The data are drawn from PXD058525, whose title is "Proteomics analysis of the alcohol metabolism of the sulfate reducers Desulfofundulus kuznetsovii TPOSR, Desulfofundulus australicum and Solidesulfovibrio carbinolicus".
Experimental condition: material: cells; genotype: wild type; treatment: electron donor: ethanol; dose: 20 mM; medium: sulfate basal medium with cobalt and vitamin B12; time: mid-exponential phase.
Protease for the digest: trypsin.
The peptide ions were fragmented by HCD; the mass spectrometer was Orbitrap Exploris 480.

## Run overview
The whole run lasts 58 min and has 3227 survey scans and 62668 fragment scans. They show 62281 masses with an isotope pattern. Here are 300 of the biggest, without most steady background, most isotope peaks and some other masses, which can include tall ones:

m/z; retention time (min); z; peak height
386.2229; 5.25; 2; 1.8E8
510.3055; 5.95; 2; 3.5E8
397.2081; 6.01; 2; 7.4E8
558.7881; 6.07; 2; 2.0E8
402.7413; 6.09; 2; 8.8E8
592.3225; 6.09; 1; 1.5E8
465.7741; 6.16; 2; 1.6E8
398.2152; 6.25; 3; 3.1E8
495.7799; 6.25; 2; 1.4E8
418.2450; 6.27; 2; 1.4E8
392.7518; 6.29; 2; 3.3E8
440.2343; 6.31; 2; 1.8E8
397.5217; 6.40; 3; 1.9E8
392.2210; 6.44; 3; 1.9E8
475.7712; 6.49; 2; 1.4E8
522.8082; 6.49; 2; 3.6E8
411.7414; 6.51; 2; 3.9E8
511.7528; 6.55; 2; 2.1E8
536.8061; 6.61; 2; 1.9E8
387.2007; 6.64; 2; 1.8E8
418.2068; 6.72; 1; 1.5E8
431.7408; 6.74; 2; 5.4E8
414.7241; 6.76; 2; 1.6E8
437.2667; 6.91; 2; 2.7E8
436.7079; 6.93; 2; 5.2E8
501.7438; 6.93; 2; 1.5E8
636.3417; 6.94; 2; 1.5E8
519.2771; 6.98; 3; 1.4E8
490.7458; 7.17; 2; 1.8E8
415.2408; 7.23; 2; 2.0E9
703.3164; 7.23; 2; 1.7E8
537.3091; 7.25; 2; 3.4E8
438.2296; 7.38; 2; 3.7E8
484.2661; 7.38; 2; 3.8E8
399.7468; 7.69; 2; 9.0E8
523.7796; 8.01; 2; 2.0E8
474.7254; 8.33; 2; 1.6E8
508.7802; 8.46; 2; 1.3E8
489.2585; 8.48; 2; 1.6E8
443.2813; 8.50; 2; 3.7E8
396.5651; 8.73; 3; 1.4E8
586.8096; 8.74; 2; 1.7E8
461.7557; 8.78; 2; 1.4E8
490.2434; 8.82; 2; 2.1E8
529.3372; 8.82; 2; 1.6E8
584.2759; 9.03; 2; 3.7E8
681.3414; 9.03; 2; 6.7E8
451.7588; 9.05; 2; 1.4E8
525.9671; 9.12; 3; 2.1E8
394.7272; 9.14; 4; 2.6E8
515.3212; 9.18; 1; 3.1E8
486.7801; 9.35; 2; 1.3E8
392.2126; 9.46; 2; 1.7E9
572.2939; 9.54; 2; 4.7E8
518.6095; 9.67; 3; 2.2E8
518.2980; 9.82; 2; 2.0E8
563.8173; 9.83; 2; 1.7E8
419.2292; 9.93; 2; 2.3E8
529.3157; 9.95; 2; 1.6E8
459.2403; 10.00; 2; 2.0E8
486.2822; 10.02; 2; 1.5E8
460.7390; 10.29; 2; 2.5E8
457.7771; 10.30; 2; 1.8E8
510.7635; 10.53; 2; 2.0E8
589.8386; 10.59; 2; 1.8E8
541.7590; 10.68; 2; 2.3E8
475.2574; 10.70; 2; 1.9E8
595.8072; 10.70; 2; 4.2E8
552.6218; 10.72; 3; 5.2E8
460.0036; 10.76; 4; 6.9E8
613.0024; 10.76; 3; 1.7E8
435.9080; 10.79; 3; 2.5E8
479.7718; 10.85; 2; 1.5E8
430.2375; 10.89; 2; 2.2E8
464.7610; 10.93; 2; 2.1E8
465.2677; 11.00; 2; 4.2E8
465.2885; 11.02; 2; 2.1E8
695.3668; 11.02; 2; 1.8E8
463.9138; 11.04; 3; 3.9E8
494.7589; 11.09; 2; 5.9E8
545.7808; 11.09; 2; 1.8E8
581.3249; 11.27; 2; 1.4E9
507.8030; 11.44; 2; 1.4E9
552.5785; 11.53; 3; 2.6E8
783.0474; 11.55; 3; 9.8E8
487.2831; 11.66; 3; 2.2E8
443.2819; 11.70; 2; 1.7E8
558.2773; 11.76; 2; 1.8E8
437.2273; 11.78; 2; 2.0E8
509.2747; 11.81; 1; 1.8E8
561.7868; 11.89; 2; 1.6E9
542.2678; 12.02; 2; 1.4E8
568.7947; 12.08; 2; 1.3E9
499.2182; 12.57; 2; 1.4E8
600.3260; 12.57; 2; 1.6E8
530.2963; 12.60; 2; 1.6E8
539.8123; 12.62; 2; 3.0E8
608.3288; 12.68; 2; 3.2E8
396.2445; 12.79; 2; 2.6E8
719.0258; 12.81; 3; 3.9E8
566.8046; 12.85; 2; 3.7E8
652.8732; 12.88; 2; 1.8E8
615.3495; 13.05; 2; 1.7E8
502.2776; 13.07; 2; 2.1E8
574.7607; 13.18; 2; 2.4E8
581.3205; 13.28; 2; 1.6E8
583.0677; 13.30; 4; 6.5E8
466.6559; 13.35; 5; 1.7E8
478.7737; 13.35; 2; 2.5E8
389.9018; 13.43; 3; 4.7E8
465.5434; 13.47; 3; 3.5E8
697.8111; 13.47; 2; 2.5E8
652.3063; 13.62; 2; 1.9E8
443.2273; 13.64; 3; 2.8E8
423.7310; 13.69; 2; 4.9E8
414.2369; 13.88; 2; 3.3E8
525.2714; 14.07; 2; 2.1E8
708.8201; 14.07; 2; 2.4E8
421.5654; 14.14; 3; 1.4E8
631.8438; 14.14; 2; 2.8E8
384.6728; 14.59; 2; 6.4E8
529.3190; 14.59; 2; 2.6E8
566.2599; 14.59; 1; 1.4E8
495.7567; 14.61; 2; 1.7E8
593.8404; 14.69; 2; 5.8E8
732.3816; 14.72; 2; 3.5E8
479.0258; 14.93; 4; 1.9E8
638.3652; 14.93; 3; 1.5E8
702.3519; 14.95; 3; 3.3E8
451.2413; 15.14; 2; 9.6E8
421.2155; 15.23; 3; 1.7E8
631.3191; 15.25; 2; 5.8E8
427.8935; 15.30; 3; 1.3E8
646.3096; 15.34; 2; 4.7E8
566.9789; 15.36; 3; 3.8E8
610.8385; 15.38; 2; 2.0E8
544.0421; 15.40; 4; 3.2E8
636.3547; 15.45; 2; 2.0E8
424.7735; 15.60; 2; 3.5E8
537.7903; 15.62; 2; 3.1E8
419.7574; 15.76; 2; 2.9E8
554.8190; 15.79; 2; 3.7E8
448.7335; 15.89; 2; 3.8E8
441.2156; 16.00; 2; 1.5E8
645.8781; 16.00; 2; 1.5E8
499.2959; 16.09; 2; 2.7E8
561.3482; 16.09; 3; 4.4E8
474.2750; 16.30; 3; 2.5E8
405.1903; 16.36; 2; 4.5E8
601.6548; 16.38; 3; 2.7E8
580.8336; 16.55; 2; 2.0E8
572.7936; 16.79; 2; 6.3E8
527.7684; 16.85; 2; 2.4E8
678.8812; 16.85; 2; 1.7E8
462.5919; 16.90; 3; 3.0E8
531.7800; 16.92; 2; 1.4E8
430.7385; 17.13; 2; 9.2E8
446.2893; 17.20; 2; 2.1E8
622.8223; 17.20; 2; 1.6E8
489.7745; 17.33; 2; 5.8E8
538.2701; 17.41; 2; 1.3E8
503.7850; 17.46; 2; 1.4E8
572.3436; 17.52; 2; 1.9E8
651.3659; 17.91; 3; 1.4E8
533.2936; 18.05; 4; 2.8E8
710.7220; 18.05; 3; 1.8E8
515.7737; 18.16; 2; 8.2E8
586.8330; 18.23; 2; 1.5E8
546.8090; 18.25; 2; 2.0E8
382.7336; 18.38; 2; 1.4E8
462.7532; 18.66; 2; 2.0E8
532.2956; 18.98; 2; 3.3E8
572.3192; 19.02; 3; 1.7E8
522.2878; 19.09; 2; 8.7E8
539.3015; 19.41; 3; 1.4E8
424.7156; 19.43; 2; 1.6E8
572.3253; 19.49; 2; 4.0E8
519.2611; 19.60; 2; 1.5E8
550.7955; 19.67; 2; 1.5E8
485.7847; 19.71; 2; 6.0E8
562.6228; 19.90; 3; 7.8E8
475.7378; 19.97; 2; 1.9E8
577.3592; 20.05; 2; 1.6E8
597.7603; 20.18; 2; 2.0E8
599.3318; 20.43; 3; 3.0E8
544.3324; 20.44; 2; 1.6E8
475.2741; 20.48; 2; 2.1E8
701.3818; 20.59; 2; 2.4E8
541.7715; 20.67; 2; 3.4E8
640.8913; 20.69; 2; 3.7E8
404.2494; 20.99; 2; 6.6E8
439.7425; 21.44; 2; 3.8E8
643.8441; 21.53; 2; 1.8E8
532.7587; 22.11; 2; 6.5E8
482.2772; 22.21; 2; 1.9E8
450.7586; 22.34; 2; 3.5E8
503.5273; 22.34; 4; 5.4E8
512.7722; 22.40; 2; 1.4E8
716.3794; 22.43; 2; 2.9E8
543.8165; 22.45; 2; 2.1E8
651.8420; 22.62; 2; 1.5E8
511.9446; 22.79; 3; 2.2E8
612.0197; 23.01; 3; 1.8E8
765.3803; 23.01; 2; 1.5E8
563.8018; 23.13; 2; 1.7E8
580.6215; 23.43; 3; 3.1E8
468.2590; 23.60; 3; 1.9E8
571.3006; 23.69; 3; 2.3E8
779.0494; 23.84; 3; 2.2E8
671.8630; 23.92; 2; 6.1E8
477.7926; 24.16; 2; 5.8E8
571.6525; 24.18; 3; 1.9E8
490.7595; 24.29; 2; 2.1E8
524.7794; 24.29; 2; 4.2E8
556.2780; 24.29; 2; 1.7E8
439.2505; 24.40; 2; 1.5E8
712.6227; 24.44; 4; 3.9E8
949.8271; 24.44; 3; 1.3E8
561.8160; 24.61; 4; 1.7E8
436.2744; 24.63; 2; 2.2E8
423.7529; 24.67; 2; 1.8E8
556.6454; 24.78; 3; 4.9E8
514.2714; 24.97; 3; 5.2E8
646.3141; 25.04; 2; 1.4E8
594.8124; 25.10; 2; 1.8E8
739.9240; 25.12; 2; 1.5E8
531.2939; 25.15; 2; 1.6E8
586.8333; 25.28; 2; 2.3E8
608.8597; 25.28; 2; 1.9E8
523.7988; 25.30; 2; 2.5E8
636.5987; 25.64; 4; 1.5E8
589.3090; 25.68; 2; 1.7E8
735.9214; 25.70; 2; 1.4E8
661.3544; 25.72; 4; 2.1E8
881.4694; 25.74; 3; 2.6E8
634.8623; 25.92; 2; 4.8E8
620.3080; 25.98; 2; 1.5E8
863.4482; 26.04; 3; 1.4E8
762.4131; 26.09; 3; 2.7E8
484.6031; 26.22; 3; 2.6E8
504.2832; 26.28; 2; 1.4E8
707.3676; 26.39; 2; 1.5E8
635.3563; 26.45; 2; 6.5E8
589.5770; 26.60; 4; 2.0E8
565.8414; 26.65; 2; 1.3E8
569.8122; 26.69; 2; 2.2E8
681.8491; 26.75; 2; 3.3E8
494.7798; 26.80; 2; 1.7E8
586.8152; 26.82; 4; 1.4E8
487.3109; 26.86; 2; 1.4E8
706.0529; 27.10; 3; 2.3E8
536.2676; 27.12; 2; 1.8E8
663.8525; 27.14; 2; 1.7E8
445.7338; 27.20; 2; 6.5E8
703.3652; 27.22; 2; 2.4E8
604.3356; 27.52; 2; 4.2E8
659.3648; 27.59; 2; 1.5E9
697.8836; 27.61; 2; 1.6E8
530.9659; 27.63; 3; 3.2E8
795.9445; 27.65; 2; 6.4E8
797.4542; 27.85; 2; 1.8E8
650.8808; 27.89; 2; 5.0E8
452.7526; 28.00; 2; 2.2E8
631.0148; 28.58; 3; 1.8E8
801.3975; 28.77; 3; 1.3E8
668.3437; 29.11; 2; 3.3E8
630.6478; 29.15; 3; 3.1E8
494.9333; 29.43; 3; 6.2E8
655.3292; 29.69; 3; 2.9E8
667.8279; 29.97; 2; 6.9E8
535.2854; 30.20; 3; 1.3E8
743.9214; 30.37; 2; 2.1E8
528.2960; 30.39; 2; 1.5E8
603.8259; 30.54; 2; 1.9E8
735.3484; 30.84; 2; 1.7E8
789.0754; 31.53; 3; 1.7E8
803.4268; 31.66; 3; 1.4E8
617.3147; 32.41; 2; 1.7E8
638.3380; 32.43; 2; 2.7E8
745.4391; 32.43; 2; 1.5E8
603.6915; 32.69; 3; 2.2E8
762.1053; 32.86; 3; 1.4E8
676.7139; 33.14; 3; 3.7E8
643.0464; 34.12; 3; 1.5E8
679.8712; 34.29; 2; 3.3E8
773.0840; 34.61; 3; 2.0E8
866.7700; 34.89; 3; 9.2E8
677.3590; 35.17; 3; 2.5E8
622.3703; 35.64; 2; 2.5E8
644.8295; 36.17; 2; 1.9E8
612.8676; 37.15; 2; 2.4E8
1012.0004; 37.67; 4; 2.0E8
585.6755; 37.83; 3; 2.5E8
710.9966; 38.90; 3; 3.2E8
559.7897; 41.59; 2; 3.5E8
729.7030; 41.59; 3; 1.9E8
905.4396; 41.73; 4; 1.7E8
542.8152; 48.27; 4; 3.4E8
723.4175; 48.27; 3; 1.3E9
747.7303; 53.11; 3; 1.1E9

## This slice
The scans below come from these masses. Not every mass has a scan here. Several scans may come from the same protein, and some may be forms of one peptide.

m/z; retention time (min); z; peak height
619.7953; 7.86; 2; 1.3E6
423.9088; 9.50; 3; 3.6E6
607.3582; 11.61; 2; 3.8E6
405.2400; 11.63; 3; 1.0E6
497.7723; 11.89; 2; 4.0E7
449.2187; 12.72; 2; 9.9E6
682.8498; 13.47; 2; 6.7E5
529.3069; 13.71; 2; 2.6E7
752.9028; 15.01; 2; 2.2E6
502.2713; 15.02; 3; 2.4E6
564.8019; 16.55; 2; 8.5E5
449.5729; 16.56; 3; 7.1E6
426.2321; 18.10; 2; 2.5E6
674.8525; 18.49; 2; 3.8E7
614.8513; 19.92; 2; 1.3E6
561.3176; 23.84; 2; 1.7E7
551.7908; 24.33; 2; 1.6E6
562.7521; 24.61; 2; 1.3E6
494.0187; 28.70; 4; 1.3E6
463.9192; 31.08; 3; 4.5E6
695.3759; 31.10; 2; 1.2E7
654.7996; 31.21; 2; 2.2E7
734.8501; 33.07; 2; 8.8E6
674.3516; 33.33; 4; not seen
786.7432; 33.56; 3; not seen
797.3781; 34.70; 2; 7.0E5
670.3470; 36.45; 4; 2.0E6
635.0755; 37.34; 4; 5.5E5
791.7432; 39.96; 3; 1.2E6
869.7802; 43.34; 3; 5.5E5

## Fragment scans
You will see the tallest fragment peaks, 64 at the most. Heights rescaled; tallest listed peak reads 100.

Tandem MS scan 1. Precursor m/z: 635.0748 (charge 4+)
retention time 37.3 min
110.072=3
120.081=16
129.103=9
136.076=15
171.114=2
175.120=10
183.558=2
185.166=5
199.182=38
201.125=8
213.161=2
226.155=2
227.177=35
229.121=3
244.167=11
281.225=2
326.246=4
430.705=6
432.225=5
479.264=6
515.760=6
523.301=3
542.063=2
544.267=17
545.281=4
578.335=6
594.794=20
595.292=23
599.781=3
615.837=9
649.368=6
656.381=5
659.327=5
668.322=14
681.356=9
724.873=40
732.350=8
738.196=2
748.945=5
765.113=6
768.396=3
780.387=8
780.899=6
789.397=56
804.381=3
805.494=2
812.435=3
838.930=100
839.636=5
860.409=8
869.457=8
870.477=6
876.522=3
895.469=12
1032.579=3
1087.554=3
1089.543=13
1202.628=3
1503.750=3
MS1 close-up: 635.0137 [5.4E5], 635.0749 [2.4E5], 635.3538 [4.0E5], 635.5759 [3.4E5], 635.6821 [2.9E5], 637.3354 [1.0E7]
Rank 1: DIIHVAYGYGLFTGGLGAHYGAER (confidence 99%)
Source protein: Phenylacetate-coenzyme A ligase (C3Y92_11740, A0A4P6HLJ0, Solidesulfovibrio carbinolicus)
Annotation:
- 110.07: immonium H
- 120.08: immonium F
- 136.08: immonium Y
- 171.11: int. VA
- 175.12: y1
- 199.18: int. II-CO
- 201.13: a2
- 227.18: int. II
- 229.12: b2
- 430.71: y8++
- 432.23: y4
- 479.26: b4
- 515.76: y10++
- 544.27: y11++
- 545.28: b10++
- 578.34: b5
- 594.79: y12++
- 595.29: y5
- 649.37: b6
- 659.33: y13-H2O++
- 668.32: y13++
- 724.87: y14++
- 732.35: y6
- 812.44: b7
- 860.41: y8
- 869.46: b8
- 1087.55: y11
- 1089.54: b10
- 1202.63: b11

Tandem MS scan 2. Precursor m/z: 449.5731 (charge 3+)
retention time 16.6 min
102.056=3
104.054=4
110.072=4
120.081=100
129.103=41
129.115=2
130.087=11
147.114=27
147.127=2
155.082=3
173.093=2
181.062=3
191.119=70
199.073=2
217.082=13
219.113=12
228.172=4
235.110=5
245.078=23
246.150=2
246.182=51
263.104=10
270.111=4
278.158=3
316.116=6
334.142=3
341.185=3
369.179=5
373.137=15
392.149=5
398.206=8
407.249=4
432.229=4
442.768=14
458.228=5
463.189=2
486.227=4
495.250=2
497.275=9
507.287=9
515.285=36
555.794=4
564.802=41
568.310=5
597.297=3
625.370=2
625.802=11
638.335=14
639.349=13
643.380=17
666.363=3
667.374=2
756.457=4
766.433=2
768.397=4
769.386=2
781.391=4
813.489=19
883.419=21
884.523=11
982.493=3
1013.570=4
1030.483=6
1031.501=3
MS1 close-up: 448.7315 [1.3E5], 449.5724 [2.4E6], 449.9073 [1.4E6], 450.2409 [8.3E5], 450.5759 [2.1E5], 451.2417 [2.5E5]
Rank 1: AFDEAGIKPGDVK (confidence 99%)
Source protein: Phenylacetate-coenzyme A ligase (C3Y92_11740, A0A4P6HLJ0, Solidesulfovibrio carbinolicus)
Annotation:
- 102.06: immonium E
- 120.08: immonium F
- 129.10: y1-H2O
- 130.09: y1-NH3
- 147.11: y1
- 155.08: int. PG
- 191.12: a2
- 217.08: int. DE-CO
- 219.11: b2
- 228.17: y2-H2O
- 235.11: int. FD-CO
- 245.08: int. DE
- 246.18: y2
- 263.10: int. FD
- 270.11: int. PGD
- 316.12: int. DEA
- 334.14: b3
- 369.18: int. PGDV
- 373.14: int. DEAG
- 392.15: int. FDE
- 398.21: int. KPGD
- 407.25: y8++
- 442.77: y9++
- 463.19: b4
- 497.28: y5-H2O
- 507.29: y10++
- 515.29: y5
- 555.79: y11-H2O++
- 564.80: y11++
- 625.37: y6-H2O
- 638.34: y12++
- 643.38: y6
- 756.46: y7
- 813.49: y8
- 884.52: y9
- 1013.57: y10

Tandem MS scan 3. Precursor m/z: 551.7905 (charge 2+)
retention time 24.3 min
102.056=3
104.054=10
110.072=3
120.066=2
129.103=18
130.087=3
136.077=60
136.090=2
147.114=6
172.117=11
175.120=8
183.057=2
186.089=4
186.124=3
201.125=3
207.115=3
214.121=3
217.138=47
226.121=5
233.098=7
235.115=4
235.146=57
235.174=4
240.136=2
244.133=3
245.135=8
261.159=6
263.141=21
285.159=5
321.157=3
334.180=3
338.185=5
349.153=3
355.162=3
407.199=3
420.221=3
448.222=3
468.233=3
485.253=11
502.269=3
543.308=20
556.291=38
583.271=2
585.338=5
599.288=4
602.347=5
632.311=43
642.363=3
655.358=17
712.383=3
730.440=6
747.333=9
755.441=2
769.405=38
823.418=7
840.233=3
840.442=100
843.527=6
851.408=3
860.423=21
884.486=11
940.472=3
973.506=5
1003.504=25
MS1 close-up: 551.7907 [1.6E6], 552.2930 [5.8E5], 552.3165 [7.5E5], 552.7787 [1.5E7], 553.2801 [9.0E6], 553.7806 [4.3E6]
Rank 1: VYANVAFYR (confidence 99%)
Source protein: Phenylacetate-coenzyme A ligase (C3Y92_11740, A0A4P6HLJ0, Solidesulfovibrio carbinolicus)
Annotation:
- 136.08: immonium Y
- 175.12: y1
- 186.09: int. AN
- 186.12: int. NV-CO
- 214.12: int. NV
- 235.15: a2
- 263.14: b2
- 285.16: int. ANV
- 321.16: y2-NH3
- 334.18: b3
- 338.19: y2
- 349.15: int. YAN
- 448.22: b4
- 485.25: y3
- 556.29: y4
- 655.36: y5
- 769.41: y6
- 823.42: y7-NH3
- 840.44: y7
- 1003.50: y8

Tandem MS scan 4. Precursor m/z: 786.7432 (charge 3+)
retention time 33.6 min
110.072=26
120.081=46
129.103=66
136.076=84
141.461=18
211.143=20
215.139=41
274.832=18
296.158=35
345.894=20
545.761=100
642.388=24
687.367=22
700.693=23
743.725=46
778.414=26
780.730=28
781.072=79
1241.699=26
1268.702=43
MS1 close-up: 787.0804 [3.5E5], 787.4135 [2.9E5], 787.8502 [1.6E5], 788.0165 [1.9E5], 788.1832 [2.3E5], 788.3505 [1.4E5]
Rank 1: ELPLRVGVFGAEPWTDEMRR (confidence 60%)
Source protein: Phenylacetate-coenzyme A ligase (C3Y92_11740, A0A4P6HLJ0, Solidesulfovibrio carbinolicus), if the peptide is right
Annotation:
- 120.08: immonium F
- 211.14: int. LP
- 215.14: a2
- 296.16: y4++
- 545.76: y8++
- 743.73: y19+++
- 780.73: parent-H2O+++
- 781.07: parent-NH3+++
- 1268.70: b12

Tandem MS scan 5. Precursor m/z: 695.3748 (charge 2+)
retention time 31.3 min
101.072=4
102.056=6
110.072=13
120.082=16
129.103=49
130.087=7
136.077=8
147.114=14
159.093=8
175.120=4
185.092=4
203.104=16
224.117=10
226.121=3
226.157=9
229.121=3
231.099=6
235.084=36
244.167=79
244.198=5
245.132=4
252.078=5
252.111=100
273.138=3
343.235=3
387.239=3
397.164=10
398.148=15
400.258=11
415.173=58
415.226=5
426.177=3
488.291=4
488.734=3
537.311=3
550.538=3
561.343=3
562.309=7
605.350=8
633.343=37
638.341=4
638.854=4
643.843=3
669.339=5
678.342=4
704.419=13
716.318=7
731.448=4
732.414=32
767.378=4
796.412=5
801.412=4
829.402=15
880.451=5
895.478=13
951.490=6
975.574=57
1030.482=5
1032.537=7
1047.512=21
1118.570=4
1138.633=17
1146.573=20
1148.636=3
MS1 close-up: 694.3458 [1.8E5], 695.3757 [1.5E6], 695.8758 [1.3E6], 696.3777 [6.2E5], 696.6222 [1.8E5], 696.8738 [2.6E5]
Rank 1: NHYPFGLFAVPK (confidence 99%)
Source protein: Phenylacetate-coenzyme A ligase (C3Y92_11740, A0A4P6HLJ0, Solidesulfovibrio carbinolicus)
Annotation:
- 110.07: immonium H
- 120.08: immonium F
- 129.10: y1-H2O
- 130.09: y1-NH3
- 136.08: immonium Y
- 147.11: y1
- 224.12: a2
- 226.16: y2-H2O
- 235.08: b2-NH3
- 244.17: y2
- 245.13: int. PF
- 252.11: b2
- 343.24: y3
- 397.16: b3-H2O
- 398.15: b3-NH3
- 415.17: b3
- 488.29: y9++
- 488.73: b8++
- 561.34: y5
- 633.34: int. PFGLFA
- 716.32: b6
- 731.45: y7
- 801.41: a7
- 829.40: b7
- 975.57: y9
- 1030.48: b9-NH3
- 1047.51: b9
- 1138.63: y10
- 1146.57: b10

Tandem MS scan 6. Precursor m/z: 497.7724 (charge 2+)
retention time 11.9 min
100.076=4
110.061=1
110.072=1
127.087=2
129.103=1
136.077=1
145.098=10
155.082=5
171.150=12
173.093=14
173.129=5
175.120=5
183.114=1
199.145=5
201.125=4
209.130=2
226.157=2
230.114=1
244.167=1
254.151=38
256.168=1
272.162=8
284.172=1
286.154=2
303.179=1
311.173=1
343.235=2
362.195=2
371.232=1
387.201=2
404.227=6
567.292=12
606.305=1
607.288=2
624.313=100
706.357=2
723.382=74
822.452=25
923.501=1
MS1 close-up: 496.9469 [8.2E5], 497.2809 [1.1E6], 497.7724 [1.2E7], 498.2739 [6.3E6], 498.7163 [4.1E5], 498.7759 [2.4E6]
Rank 1: ATVVGYTQR (confidence 99%)
Source protein: Phenylacetate-coenzyme A ligase (C3Y92_11740, A0A4P6HLJ0, Solidesulfovibrio carbinolicus)
Annotation:
- 136.08: immonium Y
- 145.10: a2
- 155.08: b2-H2O
- 171.15: int. VV-CO
- 173.09: b2
- 173.13: int. TV-CO
- 175.12: y1
- 183.11: int. TV-H2O
- 199.15: int. VV
- 201.13: int. TV
- 230.11: int. TQ
- 244.17: a3
- 254.15: b3-H2O
- 256.17: int. VVG
- 272.16: b3
- 286.15: y2-NH3
- 303.18: y2
- 343.24: a4
- 362.20: y6++
- 371.23: b4
- 387.20: y3-NH3
- 404.23: y3
- 567.29: y4
- 606.31: y5-H2O
- 607.29: y5-NH3
- 624.31: y5
- 706.36: y6-NH3
- 723.38: y6
- 822.45: y7
- 923.50: y8

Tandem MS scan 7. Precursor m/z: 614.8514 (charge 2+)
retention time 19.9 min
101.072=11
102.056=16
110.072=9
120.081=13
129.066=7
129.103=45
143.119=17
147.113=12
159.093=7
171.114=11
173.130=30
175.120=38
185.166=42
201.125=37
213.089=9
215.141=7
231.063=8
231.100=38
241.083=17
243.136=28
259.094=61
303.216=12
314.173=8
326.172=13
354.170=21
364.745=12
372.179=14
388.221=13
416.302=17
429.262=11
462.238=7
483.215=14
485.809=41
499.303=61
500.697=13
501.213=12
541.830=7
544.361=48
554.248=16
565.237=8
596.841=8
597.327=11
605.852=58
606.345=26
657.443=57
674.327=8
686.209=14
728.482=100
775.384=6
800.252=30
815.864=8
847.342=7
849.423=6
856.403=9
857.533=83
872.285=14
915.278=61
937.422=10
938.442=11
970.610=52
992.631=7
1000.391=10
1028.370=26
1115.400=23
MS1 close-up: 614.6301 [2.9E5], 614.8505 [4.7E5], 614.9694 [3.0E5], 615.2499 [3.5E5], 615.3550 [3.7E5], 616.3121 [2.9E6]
Rank 1: EELEALQLKR (confidence 99%)
Source protein: Phenylacetate-coenzyme A ligase (C3Y92_11740, A0A4P6HLJ0, Solidesulfovibrio carbinolicus)
Annotation:
- 101.07: immonium Q
- 102.06: a1
- 175.12: y1
- 215.14: int. EL-CO
- 231.10: a2
- 241.08: b2-H2O
- 243.14: int. EL
- 259.09: b2
- 303.22: y2
- 314.17: int. LEA
- 354.17: b3-H2O
- 364.75: y6++
- 372.18: b3
- 416.30: y3
- 429.26: y7++
- 483.22: b4-H2O
- 485.81: y8++
- 544.36: y4
- 554.25: b5-H2O
- 605.85: parent-H2O++
- 606.35: parent-NH3++
- 657.44: y5
- 728.48: y6
- 857.53: y7
- 970.61: y8

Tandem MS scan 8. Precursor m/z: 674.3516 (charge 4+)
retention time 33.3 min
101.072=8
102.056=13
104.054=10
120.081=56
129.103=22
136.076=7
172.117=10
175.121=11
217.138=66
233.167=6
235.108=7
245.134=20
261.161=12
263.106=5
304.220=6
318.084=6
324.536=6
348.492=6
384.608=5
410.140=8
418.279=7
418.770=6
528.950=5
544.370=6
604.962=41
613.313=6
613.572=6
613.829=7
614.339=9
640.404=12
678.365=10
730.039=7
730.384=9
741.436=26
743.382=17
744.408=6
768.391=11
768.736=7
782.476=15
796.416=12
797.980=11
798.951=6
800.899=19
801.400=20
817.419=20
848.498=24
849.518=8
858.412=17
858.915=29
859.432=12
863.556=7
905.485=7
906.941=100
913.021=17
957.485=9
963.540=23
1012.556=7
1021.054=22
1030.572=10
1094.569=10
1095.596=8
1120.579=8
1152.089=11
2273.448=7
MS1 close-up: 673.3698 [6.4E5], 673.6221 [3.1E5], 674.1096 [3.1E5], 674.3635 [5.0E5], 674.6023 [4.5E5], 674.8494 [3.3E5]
Rank 1: MIFDM(ox)DTETLPREELEALQLKR (confidence 90%)
Source protein: Phenylacetate-coenzyme A ligase (C3Y92_11740, A0A4P6HLJ0, Solidesulfovibrio carbinolicus)
Annotation:
- 101.07: immonium Q
- 102.06: immonium E
- 104.05: immonium M
- 120.08: immonium F
- 175.12: y1
- 217.14: a2
- 245.13: b2
- 410.14: int. FDM(ox)
- 544.37: y4
- 613.31: y20++++
- 640.40: y5-NH3
- 730.04: y18+++
- 741.44: y12++
- 768.39: y19+++
- 797.98: y13++
- 817.42: y20+++
- 848.50: y14++
- 913.02: y15++
- 963.54: y16++
- 1012.56: y17-NH3++
- 1021.05: y17++
- 1094.57: y18++
- 1152.09: y19++

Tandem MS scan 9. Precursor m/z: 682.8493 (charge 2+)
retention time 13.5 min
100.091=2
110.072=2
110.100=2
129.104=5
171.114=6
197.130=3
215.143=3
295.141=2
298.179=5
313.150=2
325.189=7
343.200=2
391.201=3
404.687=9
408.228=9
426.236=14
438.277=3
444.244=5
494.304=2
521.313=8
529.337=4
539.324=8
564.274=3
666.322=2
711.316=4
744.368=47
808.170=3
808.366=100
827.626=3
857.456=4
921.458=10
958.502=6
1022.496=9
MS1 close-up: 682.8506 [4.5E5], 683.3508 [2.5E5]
Rank 1: LGATTIPM(ox)SGGSTR (confidence 90%)
Source protein: Phenylacetate-coenzyme A ligase (C3Y92_11740, A0A4P6HLJ0, Solidesulfovibrio carbinolicus)
Annotation:
- 171.11: b2
- 325.19: b4-H2O
- 343.20: b4
- 404.69: y8++
- 426.24: b5-H2O
- 444.24: b5
- 539.32: b6-H2O
- 564.27: y6
- 711.32: y7
- 744.37: y8-CH4SO
- 808.37: y8
- 857.46: y9-CH4SO
- 921.46: y9
- 958.50: y10-CH4SO
- 1022.50: y10

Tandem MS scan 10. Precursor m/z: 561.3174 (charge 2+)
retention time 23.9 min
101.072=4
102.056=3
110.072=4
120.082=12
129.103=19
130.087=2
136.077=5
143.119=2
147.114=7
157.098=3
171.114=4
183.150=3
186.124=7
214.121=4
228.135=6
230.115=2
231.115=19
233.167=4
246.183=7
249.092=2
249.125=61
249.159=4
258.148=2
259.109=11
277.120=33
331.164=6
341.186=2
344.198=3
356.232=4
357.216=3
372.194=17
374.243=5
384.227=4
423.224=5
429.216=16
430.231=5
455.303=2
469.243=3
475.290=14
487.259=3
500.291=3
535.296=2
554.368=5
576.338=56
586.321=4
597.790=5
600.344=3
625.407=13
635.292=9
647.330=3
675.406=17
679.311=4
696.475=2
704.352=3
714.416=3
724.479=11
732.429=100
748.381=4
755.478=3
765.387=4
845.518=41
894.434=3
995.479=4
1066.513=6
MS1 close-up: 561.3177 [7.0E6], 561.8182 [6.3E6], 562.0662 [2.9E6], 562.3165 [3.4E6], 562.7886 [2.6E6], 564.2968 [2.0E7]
Rank 1: EFLGVTTQVK (confidence 99%)
Source protein: Phenylacetate-coenzyme A ligase (C3Y92_11740, A0A4P6HLJ0, Solidesulfovibrio carbinolicus)
Annotation:
- 101.07: immonium Q
- 102.06: a1
- 120.08: immonium F
- 129.10: y1-H2O
- 130.09: y1-NH3
- 143.12: int. LG-CO
- 147.11: y1
- 157.10: int. GV
- 171.11: int. LG
- 228.14: int. QV
- 230.12: int. TQ
- 246.18: y2
- 249.13: a2
- 258.15: int. GVT
- 259.11: b2-H2O
- 277.12: b2
- 331.16: int. TTQ
- 356.23: y3-H2O
- 357.22: y3-NH3
- 372.19: b3-H2O
- 374.24: y3
- 429.22: b4-H2O
- 430.23: int. VTTQ
- 475.29: y4
- 576.34: y5
- 675.41: y6
- 714.42: y7-H2O
- 732.43: y7
- 845.52: y8

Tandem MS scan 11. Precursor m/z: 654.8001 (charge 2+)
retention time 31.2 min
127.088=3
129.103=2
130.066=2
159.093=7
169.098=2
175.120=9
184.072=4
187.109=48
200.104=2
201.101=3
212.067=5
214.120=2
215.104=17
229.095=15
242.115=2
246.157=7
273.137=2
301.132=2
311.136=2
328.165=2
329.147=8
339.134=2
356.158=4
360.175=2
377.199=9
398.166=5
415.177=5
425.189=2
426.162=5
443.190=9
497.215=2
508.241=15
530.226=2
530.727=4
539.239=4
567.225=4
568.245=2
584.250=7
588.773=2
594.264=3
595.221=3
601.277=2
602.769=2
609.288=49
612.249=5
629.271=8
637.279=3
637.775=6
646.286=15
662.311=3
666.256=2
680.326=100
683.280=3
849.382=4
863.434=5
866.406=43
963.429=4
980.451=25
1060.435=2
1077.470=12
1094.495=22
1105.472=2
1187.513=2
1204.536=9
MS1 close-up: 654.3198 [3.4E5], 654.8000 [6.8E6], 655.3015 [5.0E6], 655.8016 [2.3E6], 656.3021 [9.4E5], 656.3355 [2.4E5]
Rank 1: DVNNWATMMAR (confidence 99%)
Source protein: Phenylacetate-coenzyme A ligase (C3Y92_11740, A0A4P6HLJ0, Solidesulfovibrio carbinolicus)
Annotation:
- 159.09: immonium W
- 175.12: y1
- 187.11: a2
- 201.10: int. NN-CO
- 214.12: int. VN
- 215.10: b2
- 229.10: int. NN
- 246.16: y2
- 273.14: int. NW-CO
- 301.13: int. NW
- 311.14: b3-H2O
- 328.17: int. VNN
- 329.15: b3
- 360.18: y3-NH3
- 377.20: y3
- 415.18: int. NNW
- 425.19: y7-NH3++
- 426.16: b4-NH3
- 443.19: b4
- 508.24: y4
- 539.24: y9-NH3++
- 588.77: y10-NH3++
- 601.28: a5
- 609.29: y5
- 612.25: b5-NH3
- 629.27: b5
- 646.29: parent-NH3++
- 662.31: y6-H2O
- 680.33: y6
- 683.28: b6-NH3
- 849.38: y7-NH3
- 866.41: y7
- 963.43: y8-NH3
- 980.45: y8
- 1077.47: y9-NH3
- 1094.50: y9

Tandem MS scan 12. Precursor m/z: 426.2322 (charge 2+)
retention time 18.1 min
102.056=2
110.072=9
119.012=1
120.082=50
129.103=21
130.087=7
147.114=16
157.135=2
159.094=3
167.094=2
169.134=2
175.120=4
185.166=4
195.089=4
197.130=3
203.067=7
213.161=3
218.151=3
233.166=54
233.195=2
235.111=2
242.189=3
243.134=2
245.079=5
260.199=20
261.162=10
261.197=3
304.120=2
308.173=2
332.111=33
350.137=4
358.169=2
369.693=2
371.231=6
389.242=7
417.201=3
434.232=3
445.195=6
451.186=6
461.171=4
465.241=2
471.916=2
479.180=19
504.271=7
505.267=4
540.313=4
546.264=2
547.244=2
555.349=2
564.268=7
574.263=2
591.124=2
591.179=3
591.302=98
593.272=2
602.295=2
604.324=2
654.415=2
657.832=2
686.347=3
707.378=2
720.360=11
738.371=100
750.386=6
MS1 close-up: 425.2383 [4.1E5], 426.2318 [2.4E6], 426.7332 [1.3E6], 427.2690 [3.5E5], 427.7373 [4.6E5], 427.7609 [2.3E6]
Rank 1: IFSDEIK (confidence 99%)
Source protein: Phenylacetate-coenzyme A ligase (C3Y92_11740, A0A4P6HLJ0, Solidesulfovibrio carbinolicus)
Annotation:
- 102.06: immonium E
- 120.08: immonium F
- 129.10: y1-H2O
- 130.09: y1-NH3
- 147.11: y1
- 203.07: int. SD
- 233.17: a2
- 235.11: int. FS
- 242.19: y2-H2O
- 243.13: int. EI
- 245.08: int. DE
- 260.20: y2
- 261.16: b2
- 332.11: int. SDE
- 350.14: int. FSD
- 369.69: y6++
- 371.23: y3-H2O
- 389.24: y3
- 445.20: int. SDEI
- 479.18: int. FSDE
- 504.27: y4
- 591.30: y5
- 720.36: y6-H2O
- 738.37: y6

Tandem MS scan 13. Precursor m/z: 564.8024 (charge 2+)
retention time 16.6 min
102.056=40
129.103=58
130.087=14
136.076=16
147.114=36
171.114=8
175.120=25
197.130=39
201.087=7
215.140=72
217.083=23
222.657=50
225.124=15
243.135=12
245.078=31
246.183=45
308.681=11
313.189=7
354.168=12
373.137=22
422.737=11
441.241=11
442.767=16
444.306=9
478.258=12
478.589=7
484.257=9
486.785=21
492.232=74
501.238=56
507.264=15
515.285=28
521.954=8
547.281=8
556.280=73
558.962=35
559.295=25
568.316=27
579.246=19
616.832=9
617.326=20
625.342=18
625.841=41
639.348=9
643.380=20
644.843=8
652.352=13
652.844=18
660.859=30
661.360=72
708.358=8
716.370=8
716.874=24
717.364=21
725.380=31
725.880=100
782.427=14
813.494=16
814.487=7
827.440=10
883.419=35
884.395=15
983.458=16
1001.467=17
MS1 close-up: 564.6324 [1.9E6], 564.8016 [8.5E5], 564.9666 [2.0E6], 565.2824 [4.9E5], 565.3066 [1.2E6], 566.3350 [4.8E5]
Compared with scan 2, this peptide measures about 218.11 Da lighter. The two peak together, so the shorter may have broken off the longer in the ion source. Shared peaks include scan 2's y1, y2, y5, y6, y8 and y9++. Moved by the same mass: that scan's b4 to 245.08 (b2 here).
Rank 1: DEAGIKPGDVK (confidence 99%)
Source protein: Phenylacetate-coenzyme A ligase (C3Y92_11740, A0A4P6HLJ0, Solidesulfovibrio carbinolicus)
Annotation:
- 102.06: immonium E
- 129.10: y1-H2O
- 130.09: y1-NH3
- 147.11: y1
- 217.08: a2
- 245.08: b2
- 246.18: y2
- 313.19: y6-H2O++
- 373.14: b4
- 442.77: y9++
- 515.29: y5
- 643.38: y6
- 813.49: y8
- 883.42: b9

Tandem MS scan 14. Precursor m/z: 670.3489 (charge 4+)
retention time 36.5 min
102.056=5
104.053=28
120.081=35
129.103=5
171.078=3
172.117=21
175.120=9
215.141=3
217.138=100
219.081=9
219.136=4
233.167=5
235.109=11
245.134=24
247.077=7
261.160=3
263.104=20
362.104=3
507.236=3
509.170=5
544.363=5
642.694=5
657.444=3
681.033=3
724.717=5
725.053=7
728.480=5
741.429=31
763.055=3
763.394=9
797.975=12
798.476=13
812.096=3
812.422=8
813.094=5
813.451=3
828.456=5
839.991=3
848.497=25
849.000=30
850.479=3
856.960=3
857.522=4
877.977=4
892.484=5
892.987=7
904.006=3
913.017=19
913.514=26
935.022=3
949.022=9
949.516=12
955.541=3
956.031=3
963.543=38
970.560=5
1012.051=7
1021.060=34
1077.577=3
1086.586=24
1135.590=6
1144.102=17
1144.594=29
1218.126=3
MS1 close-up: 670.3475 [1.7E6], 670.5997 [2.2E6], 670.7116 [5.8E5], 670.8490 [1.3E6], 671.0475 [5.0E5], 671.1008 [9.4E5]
Against scan 8, this peptide measures about 16.01 Da lighter. Recurring here: that scan's y1, y4, y12++, y13++, y14++, y15++, y16++ and y17++. Moved by the same mass, divided by the ion's charge: scan 8's y18++ to 1086.59, y18+++ to 724.72, y19++ to 1144.10, y19+++ to 763.06, y20+++ to 812.10.
Rank 1: MIFDMDTETLPREELEALQLKR (confidence 99%)
Source protein: Phenylacetate-coenzyme A ligase (C3Y92_11740, A0A4P6HLJ0, Solidesulfovibrio carbinolicus)
Annotation:
- 102.06: immonium E
- 104.05: immonium M
- 120.08: immonium F
- 175.12: y1
- 215.14: int. TL
- 217.14: a2
- 219.08: int. DM-CO
- 233.17: int. IF-CO
- 235.11: int. FD-CO
- 245.13: b2
- 247.08: int. DM
- 261.16: int. IF
- 263.10: int. FD
- 362.10: int. DMD
- 507.24: b4
- 509.17: int. FDMD
- 544.36: y4
- 642.69: y16+++
- 657.44: y5
- 681.03: y17+++
- 724.72: y18+++
- 725.05: y18+++ isotope
- 728.48: y6
- 741.43: y12++
- 763.06: y19+++
- 797.98: y13++
- 798.48: y13++ isotope
- 812.10: y20+++
- 839.99: y14-NH3++
- 848.50: y14++
- 849.00: y14++ isotope
- 857.52: y7
- 904.01: y15-H2O++
- 913.02: y15++
- 913.51: y15++ isotope
- 963.54: y16++
- 1012.05: y17-H2O++
- 1021.06: y17++
- 1077.58: y18-H2O++
- 1086.59: y18++
- 1135.59: y19-NH3++
- 1144.10: y19++
- 1144.59: y19++ isotope

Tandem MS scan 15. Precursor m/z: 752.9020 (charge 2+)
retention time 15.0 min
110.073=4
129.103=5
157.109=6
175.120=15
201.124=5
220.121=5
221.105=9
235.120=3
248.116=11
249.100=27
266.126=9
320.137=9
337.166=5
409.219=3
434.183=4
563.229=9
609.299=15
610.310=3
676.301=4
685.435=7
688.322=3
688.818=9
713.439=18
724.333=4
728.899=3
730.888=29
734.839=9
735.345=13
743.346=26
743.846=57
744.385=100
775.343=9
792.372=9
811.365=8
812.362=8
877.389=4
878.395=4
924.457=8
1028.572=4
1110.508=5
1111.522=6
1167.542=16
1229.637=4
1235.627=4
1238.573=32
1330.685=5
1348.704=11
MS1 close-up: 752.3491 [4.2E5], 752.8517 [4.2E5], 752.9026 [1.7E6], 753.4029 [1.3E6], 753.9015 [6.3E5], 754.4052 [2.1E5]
Rank 1: RLGATTIPMSGGSTR (confidence 90%)
Source protein: Phenylacetate-coenzyme A ligase (C3Y92_11740, A0A4P6HLJ0, Solidesulfovibrio carbinolicus)
Annotation:
- 157.11: y1-H2O
- 175.12: y1
- 609.30: y13-H2O++
- 713.44: b7
- 744.39: parent-NH3++
- 775.34: y8-NH3
- 792.37: y8
- 1028.57: b10
- 1229.64: b13
- 1235.63: y13
- 1330.69: b14
- 1348.70: y14

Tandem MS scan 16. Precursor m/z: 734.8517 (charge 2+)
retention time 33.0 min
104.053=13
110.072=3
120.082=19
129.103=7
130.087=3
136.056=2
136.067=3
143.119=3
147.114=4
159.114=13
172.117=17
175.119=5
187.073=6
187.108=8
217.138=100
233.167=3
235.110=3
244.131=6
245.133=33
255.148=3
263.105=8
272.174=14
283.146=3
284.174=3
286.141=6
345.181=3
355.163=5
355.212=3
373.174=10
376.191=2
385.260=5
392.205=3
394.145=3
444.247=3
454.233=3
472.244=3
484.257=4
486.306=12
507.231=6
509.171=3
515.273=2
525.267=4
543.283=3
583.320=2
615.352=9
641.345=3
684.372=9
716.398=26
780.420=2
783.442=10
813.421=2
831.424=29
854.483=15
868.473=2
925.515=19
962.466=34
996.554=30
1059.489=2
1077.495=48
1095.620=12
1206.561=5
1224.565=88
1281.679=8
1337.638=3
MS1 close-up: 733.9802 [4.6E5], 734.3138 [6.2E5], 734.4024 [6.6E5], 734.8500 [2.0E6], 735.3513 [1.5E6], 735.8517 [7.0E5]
Relative to scan 14, this peptide measures about 1209.68 Da lighter. Shared peaks include that scan's b2, b4 and y1.
Rank 1: MIFDMDTETLPR (confidence 99%)
Source protein: Phenylacetate-coenzyme A ligase (C3Y92_11740, A0A4P6HLJ0, Solidesulfovibrio carbinolicus)
Annotation:
- 104.05: immonium M
- 120.08: immonium F
- 175.12: y1
- 217.14: a2
- 235.11: int. FD-CO
- 245.13: b2
- 255.15: y2-NH3
- 263.11: int. FD
- 272.17: y2
- 376.19: int. IFD
- 385.26: y3
- 392.21: b3
- 394.15: int. FDM
- 486.31: y4
- 507.23: b4
- 509.17: int. FDMD
- 615.35: y5
- 716.40: y6
- 813.42: y7-H2O
- 831.42: y7
- 962.47: y8
- 1059.49: y9-H2O
- 1077.50: y9
- 1206.56: y10-H2O
- 1224.57: y10
- 1337.64: y11

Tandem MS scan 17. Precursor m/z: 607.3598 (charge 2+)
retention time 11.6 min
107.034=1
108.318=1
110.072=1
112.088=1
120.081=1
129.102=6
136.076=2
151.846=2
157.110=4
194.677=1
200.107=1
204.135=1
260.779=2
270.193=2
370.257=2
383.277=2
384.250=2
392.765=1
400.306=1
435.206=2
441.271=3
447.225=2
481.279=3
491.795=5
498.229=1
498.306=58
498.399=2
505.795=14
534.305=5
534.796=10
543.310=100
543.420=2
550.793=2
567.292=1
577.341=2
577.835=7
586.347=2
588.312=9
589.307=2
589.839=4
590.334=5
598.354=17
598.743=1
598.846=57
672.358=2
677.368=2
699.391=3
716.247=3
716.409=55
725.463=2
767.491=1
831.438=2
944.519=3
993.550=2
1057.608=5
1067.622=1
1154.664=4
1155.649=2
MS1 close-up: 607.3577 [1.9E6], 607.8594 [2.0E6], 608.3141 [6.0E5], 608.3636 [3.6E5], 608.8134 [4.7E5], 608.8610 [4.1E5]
Rank 1: RILDLRNEGK (confidence 99%)
Source protein: Phenylacetate-coenzyme A ligase (C3Y92_11740, A0A4P6HLJ0, Solidesulfovibrio carbinolicus)
Annotation:
- 112.09: immonium R-NH3
- 129.10: y1-H2O
- 204.14: y2
- 270.19: b2
- 383.28: b3
- 384.25: b6++
- 441.27: b7++
- 447.23: y4
- 481.28: b4-NH3
- 498.31: b4
- 505.80: b8++
- 534.31: b9++
- 598.35: parent-H2O++
- 598.85: parent-NH3++
- 716.41: y6
- 767.49: b6
- 831.44: y7
- 944.52: y8
- 993.55: b8-NH3
- 1057.61: y9

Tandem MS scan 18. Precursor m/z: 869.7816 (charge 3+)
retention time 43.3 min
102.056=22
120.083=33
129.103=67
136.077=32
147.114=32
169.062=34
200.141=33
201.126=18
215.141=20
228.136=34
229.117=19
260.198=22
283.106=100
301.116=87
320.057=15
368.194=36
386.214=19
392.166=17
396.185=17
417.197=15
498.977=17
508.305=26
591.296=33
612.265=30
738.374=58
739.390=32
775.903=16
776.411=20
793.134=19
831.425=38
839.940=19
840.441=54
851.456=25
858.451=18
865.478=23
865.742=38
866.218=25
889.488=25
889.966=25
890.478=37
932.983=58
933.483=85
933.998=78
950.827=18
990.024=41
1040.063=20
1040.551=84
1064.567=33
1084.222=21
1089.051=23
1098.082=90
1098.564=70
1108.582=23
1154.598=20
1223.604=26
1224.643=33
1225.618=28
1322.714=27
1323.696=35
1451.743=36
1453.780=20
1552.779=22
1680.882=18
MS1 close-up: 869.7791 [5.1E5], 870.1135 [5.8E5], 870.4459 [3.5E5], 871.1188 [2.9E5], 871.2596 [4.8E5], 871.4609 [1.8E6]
Compared with scan 12, this peptide measures about 1755.87 Da heavier. Recurring here: scan 12's y1, y2, y5 and y6.
Rank 1: EGNLDTLSVQVEVDEKIFSDEIK (confidence 99%)
Source protein: Phenylacetate-coenzyme A ligase (C3Y92_11740, A0A4P6HLJ0, Solidesulfovibrio carbinolicus)
Annotation:
- 102.06: a1
- 120.08: immonium F
- 129.10: y1-H2O
- 147.11: y1
- 169.06: b2-H2O
- 260.20: y2
- 283.11: b3-H2O
- 301.12: b3
- 396.19: b4-H2O
- 417.20: int. DTLS
- 591.30: y5
- 612.27: b6-H2O
- 738.37: y6
- 775.90: y13++
- 776.41: y13++ isotope
- 831.43: y14-NH3++
- 839.94: y14++
- 851.46: y7
- 932.98: y16++
- 933.48: y16++ isotope
- 1040.06: y18++
- 1089.05: y19-NH3++
- 1108.58: y9
- 1223.60: y10
- 1451.74: y12

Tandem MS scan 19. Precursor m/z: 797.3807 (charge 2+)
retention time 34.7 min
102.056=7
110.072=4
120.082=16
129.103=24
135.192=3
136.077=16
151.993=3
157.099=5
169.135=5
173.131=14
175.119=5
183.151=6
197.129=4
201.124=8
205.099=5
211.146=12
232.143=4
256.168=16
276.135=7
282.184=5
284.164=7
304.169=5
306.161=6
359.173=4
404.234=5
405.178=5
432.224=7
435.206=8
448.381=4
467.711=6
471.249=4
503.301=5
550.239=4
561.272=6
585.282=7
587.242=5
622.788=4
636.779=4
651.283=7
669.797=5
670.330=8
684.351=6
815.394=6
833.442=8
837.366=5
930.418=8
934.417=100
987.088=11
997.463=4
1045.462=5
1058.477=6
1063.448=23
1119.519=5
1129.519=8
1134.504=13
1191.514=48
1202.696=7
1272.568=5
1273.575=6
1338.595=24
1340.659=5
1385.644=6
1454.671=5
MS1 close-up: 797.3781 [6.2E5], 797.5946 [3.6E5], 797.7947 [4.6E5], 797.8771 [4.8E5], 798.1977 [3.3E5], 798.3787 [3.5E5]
Rank 1: VGVFGAEPWTDEMR (confidence 99%)
Source protein: Phenylacetate-coenzyme A ligase (C3Y92_11740, A0A4P6HLJ0, Solidesulfovibrio carbinolicus)
Annotation:
- 102.06: immonium E
- 120.08: immonium F
- 129.10: a2
- 157.10: b2
- 175.12: y1
- 205.10: int. FG
- 256.17: b3
- 276.14: int. FGA
- 304.17: int. GVF
- 306.16: y2
- 405.18: int. FGAE
- 435.21: y3
- 467.71: y7++
- 550.24: y4
- 651.28: y5
- 669.80: y11++
- 837.37: y6
- 934.42: y7
- 1045.46: y8-H2O
- 1063.45: y8
- 1134.50: y9
- 1191.51: y10
- 1338.60: y11

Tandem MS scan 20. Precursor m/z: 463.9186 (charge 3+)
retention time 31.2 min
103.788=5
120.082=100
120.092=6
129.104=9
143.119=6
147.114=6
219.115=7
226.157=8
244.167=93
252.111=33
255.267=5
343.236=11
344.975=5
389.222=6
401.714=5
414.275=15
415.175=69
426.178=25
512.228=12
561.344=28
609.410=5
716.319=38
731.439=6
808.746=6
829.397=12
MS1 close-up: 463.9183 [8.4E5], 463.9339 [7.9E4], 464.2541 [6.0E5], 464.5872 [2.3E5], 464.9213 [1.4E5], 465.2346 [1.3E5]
The same neutral mass as scan 5, at another charge and at about the same time. Recurring here: scan 5's b3, b6, b7, y1, y2, y3, y5 and y7.
Rank 1: NHYPFGLFAVPK (confidence 99%)
Source protein: Phenylacetate-coenzyme A ligase (C3Y92_11740, A0A4P6HLJ0, Solidesulfovibrio carbinolicus)
Annotation:
- 120.08: immonium F
- 129.10: y1-H2O
- 147.11: y1
- 219.12: int. FA
- 226.16: y2-H2O
- 244.17: y2
- 252.11: b2
- 343.24: y3
- 389.22: int. GLFA
- 414.28: y4
- 415.18: b3
- 512.23: b4
- 561.34: y5
- 716.32: b6
- 731.44: y7
- 829.40: b7

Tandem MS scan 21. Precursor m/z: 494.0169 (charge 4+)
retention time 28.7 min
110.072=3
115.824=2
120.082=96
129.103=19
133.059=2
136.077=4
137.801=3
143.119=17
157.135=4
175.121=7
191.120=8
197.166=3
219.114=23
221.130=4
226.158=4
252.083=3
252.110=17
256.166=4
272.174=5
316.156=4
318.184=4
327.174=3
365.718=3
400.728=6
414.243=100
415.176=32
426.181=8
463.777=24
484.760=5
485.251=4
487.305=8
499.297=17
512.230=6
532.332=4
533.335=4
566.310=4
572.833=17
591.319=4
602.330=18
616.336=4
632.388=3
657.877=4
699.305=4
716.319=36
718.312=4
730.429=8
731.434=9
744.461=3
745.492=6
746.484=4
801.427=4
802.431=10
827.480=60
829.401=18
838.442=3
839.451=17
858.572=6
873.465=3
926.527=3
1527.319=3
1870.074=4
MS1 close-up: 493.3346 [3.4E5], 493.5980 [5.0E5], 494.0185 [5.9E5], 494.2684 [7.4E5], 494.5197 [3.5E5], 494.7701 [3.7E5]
Against scan 5, this peptide measures about 583.30 Da heavier. Recurring here: that scan's b2, b3, b6 and b7. Shifted by that mass: that scan's y1 to 730.43 (y6 here), y2 to 827.48 (y7 here).
Rank 1: NHYPFGLFAVPKDNVVR (confidence 99%)
Source protein: Phenylacetate-coenzyme A ligase (C3Y92_11740, A0A4P6HLJ0, Solidesulfovibrio carbinolicus)
Annotation:
- 110.07: immonium H
- 120.08: immonium F
- 136.08: immonium Y
- 175.12: y1
- 191.12: int. FA-CO
- 219.11: int. FA
- 226.16: int. PK
- 252.11: b2
- 318.18: int. FGL
- 365.72: y6++
- 414.24: y7++
- 415.18: b3
- 463.78: y8++
- 487.31: y4
- 499.30: y9++
- 512.23: b4
- 572.83: y10++
- 602.33: y5
- 657.88: y12++
- 716.32: b6
- 730.43: y6
- 827.48: y7
- 829.40: b7

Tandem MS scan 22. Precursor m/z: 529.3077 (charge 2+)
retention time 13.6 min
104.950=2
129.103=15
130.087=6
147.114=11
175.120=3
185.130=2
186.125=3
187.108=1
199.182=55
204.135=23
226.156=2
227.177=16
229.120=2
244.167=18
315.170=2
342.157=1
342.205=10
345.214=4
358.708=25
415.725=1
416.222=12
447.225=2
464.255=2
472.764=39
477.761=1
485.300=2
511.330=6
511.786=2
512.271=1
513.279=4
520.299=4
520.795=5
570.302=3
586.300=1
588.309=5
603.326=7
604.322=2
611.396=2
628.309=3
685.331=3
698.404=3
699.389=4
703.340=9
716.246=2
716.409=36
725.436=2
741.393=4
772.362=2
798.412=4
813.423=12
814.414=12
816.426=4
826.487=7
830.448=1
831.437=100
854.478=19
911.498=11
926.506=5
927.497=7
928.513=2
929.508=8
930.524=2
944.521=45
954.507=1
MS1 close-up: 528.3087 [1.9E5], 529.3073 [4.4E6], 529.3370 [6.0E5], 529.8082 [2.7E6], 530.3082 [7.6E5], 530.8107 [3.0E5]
Against scan 17, this peptide measures about 156.10 Da lighter. Shared peaks include that scan's y2, y4, y6, y7 and y8. Moved by the same mass: scan 17's b3 to 227.18 (b2 here), b4 to 342.21 (b3 here), b6 to 611.40 (b5 here).
Rank 1: ILDLRNEGK (confidence 99%)
Source protein: Phenylacetate-coenzyme A ligase (C3Y92_11740, A0A4P6HLJ0, Solidesulfovibrio carbinolicus)
Annotation:
- 129.10: y1-H2O
- 130.09: y1-NH3
- 147.11: y1
- 186.13: y2-H2O
- 187.11: y2-NH3
- 199.18: a2
- 204.14: y2
- 227.18: b2
- 229.12: int. LD
- 315.17: y3-H2O
- 342.21: b3
- 358.71: y6++
- 416.22: y7++
- 447.23: y4
- 464.26: y8-NH3++
- 472.76: y8++
- 513.28: int. LRNE
- 520.30: parent-H2O++
- 520.80: parent-NH3++
- 586.30: y5-NH3
- 603.33: y5
- 611.40: b5
- 698.40: y6-H2O
- 699.39: y6-NH3
- 716.41: y6
- 725.44: b6
- 813.42: y7-H2O
- 814.41: y7-NH3
- 826.49: a7
- 831.44: y7
- 854.48: b7
- 911.50: b8
- 926.51: y8-H2O
- 927.50: y8-NH3
- 944.52: y8

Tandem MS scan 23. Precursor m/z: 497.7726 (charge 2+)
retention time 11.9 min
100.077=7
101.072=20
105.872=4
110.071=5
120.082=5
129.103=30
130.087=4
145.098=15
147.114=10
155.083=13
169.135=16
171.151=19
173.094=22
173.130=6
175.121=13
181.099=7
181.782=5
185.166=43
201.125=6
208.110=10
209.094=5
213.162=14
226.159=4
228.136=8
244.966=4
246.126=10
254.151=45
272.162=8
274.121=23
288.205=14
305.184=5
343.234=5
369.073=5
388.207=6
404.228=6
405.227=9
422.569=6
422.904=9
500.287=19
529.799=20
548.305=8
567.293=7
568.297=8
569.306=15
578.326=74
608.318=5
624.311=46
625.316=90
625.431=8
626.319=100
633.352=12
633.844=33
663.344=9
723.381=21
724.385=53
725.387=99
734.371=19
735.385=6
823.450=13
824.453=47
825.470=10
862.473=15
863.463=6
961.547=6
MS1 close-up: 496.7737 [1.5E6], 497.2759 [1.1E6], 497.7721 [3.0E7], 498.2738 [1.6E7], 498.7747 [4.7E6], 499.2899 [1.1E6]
The same precursor as scan 6 and at about the same time. Shared peaks include scan 6's b2, b3, y1, y3, y4, y5 and y6.
Rank 1: ATVVGYTQR (confidence 99%)
Source protein: Phenylacetate-coenzyme A ligase (C3Y92_11740, A0A4P6HLJ0, Solidesulfovibrio carbinolicus)
Annotation:
- 101.07: immonium Q
- 145.10: a2
- 155.08: b2-H2O
- 173.09: b2
- 175.12: y1
- 254.15: b3-H2O
- 272.16: b3
- 404.23: y3
- 567.29: y4
- 624.31: y5
- 723.38: y6

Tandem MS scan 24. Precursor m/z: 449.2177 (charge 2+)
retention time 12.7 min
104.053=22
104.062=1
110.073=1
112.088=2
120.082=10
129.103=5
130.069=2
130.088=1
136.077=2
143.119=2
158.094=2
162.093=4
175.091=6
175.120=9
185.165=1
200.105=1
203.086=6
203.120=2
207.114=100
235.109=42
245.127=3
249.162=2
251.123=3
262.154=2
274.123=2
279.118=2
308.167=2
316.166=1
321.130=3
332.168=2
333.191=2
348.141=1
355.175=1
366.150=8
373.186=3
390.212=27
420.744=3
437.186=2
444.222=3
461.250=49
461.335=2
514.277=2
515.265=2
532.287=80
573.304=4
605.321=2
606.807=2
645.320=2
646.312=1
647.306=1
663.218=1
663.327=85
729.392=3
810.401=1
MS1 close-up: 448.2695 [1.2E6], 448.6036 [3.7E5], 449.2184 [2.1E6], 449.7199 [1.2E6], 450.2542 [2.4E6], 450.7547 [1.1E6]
Rank 1: SFMAAGASR (confidence 99%)
Source protein: Phenylacetate-coenzyme A ligase (C3Y92_11740, A0A4P6HLJ0, Solidesulfovibrio carbinolicus)
Annotation:
- 104.05: immonium M
- 112.09: immonium R-NH3
- 120.08: immonium F
- 158.09: y1-NH3
- 175.09: int. MA-CO
- 175.12: y1
- 200.11: int. AAG
- 203.09: int. MA
- 207.11: a2
- 235.11: b2
- 245.13: y2-NH3
- 251.12: int. FM-CO
- 262.15: y2
- 274.12: int. MAA
- 279.12: int. FM
- 316.17: y3-NH3
- 332.17: y7++
- 333.19: y3
- 348.14: b3-H2O
- 366.15: b3
- 373.19: y4-NH3
- 390.21: y4
- 437.19: b4
- 444.22: y5-NH3
- 461.25: y5
- 514.28: y6-H2O
- 515.27: y6-NH3
- 532.29: y6
- 645.32: y7-H2O
- 663.33: y7
- 810.40: y8

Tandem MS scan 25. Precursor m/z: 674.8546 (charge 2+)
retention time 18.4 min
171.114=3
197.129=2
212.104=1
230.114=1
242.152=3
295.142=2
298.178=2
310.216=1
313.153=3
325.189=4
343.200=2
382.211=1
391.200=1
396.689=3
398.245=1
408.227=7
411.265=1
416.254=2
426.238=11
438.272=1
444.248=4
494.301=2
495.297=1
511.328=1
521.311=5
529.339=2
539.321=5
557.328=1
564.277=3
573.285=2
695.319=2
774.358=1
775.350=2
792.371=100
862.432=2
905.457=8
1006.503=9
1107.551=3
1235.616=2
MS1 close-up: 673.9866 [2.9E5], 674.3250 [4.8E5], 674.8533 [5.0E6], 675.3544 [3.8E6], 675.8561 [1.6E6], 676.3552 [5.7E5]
Relative to scan 9, the neutral mass is about 15.99 Da lighter. Shared peaks include scan 9's b2, b4, b5 and y6. Moved by the same mass, divided by the ion's charge: that scan's y7 to 695.32, y8 to 792.37, y8++ to 396.69, y9 to 905.46, y10 to 1006.50.
Rank 1: LGATTIPMSGGSTR (confidence 99%)
Source protein: Phenylacetate-coenzyme A ligase (C3Y92_11740, A0A4P6HLJ0, Solidesulfovibrio carbinolicus)
Annotation:
- 171.11: b2
- 212.10: int. GAT-H2O
- 230.11: int. GAT
- 242.15: b3
- 325.19: b4-H2O
- 343.20: b4
- 396.69: y8++
- 416.25: a5
- 426.24: b5-H2O
- 444.25: b5
- 529.34: a6
- 539.32: b6-H2O
- 557.33: b6
- 564.28: y6
- 695.32: y7
- 774.36: y8-H2O
- 775.35: y8-NH3
- 792.37: y8
- 905.46: y9
- 1006.50: y10
- 1107.55: y11
- 1235.62: y13

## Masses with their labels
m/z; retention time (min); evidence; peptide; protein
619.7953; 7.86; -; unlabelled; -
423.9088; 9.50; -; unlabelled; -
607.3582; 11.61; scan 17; RILDLRNEGK; Phenylacetate-coenzyme A ligase (A0A4P6HLJ0)
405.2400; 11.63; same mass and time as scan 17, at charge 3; RILDLRNEGK; Phenylacetate-coenzyme A ligase (A0A4P6HLJ0)
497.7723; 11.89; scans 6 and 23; ATVVGYTQR; Phenylacetate-coenzyme A ligase (A0A4P6HLJ0)
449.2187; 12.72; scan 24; SFMAAGASR; Phenylacetate-coenzyme A ligase (A0A4P6HLJ0)
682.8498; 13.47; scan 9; LGATTIPM(ox)SGGSTR; Phenylacetate-coenzyme A ligase (A0A4P6HLJ0)
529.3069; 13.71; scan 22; ILDLRNEGK; Phenylacetate-coenzyme A ligase (A0A4P6HLJ0)
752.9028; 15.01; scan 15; RLGATTIPMSGGSTR; Phenylacetate-coenzyme A ligase (A0A4P6HLJ0)
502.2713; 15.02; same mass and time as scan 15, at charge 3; RLGATTIPMSGGSTR; Phenylacetate-coenzyme A ligase (A0A4P6HLJ0)
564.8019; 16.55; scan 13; DEAGIKPGDVK; Phenylacetate-coenzyme A ligase (A0A4P6HLJ0)
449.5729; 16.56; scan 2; AFDEAGIKPGDVK; Phenylacetate-coenzyme A ligase (A0A4P6HLJ0)
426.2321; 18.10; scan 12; IFSDEIK; Phenylacetate-coenzyme A ligase (A0A4P6HLJ0)
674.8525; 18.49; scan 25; LGATTIPMSGGSTR; Phenylacetate-coenzyme A ligase (A0A4P6HLJ0)
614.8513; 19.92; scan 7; EELEALQLKR; Phenylacetate-coenzyme A ligase (A0A4P6HLJ0)
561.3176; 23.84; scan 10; EFLGVTTQVK; Phenylacetate-coenzyme A ligase (A0A4P6HLJ0)
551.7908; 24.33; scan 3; VYANVAFYR; Phenylacetate-coenzyme A ligase (A0A4P6HLJ0)
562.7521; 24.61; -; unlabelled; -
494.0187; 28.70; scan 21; NHYPFGLFAVPKDNVVR; Phenylacetate-coenzyme A ligase (A0A4P6HLJ0)
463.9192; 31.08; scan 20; NHYPFGLFAVPK; Phenylacetate-coenzyme A ligase (A0A4P6HLJ0)
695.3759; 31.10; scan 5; NHYPFGLFAVPK; Phenylacetate-coenzyme A ligase (A0A4P6HLJ0)
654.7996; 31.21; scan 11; DVNNWATMMAR; Phenylacetate-coenzyme A ligase (A0A4P6HLJ0)
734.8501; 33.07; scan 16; MIFDMDTETLPR; Phenylacetate-coenzyme A ligase (A0A4P6HLJ0)
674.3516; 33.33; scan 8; MIFDM(ox)DTETLPREELEALQLKR; Phenylacetate-coenzyme A ligase (A0A4P6HLJ0)
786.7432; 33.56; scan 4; ELPLRVGVFGAEPWTDEMRR (uncertain); Phenylacetate-coenzyme A ligase (A0A4P6HLJ0), if the peptide is right
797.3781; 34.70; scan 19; VGVFGAEPWTDEMR; Phenylacetate-coenzyme A ligase (A0A4P6HLJ0)
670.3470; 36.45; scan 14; MIFDMDTETLPREELEALQLKR; Phenylacetate-coenzyme A ligase (A0A4P6HLJ0)
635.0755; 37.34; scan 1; DIIHVAYGYGLFTGGLGAHYGAER; Phenylacetate-coenzyme A ligase (A0A4P6HLJ0)
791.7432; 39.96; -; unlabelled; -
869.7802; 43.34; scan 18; EGNLDTLSVQVEVDEKIFSDEIK; Phenylacetate-coenzyme A ligase (A0A4P6HLJ0)

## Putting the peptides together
- Scans 1, 2, 3, 5, 6, 7, 8, 9, 10, 11, 12, 13, 14, 15, 16, 17, 18, 19, 20, 21, 22, 23, 24 and 25: 20 peptides of Phenylacetate-coenzyme A ligase (C3Y92_11740, A0A4P6HLJ0, Solidesulfovibrio carbinolicus). These scans cover residues 1-22, 30-38, 40-52, 70-86, 97-125, 127-164, 206-219, 364-386, 401-410 and 426-435 of its 435 residues. Scan 4 may belong here too.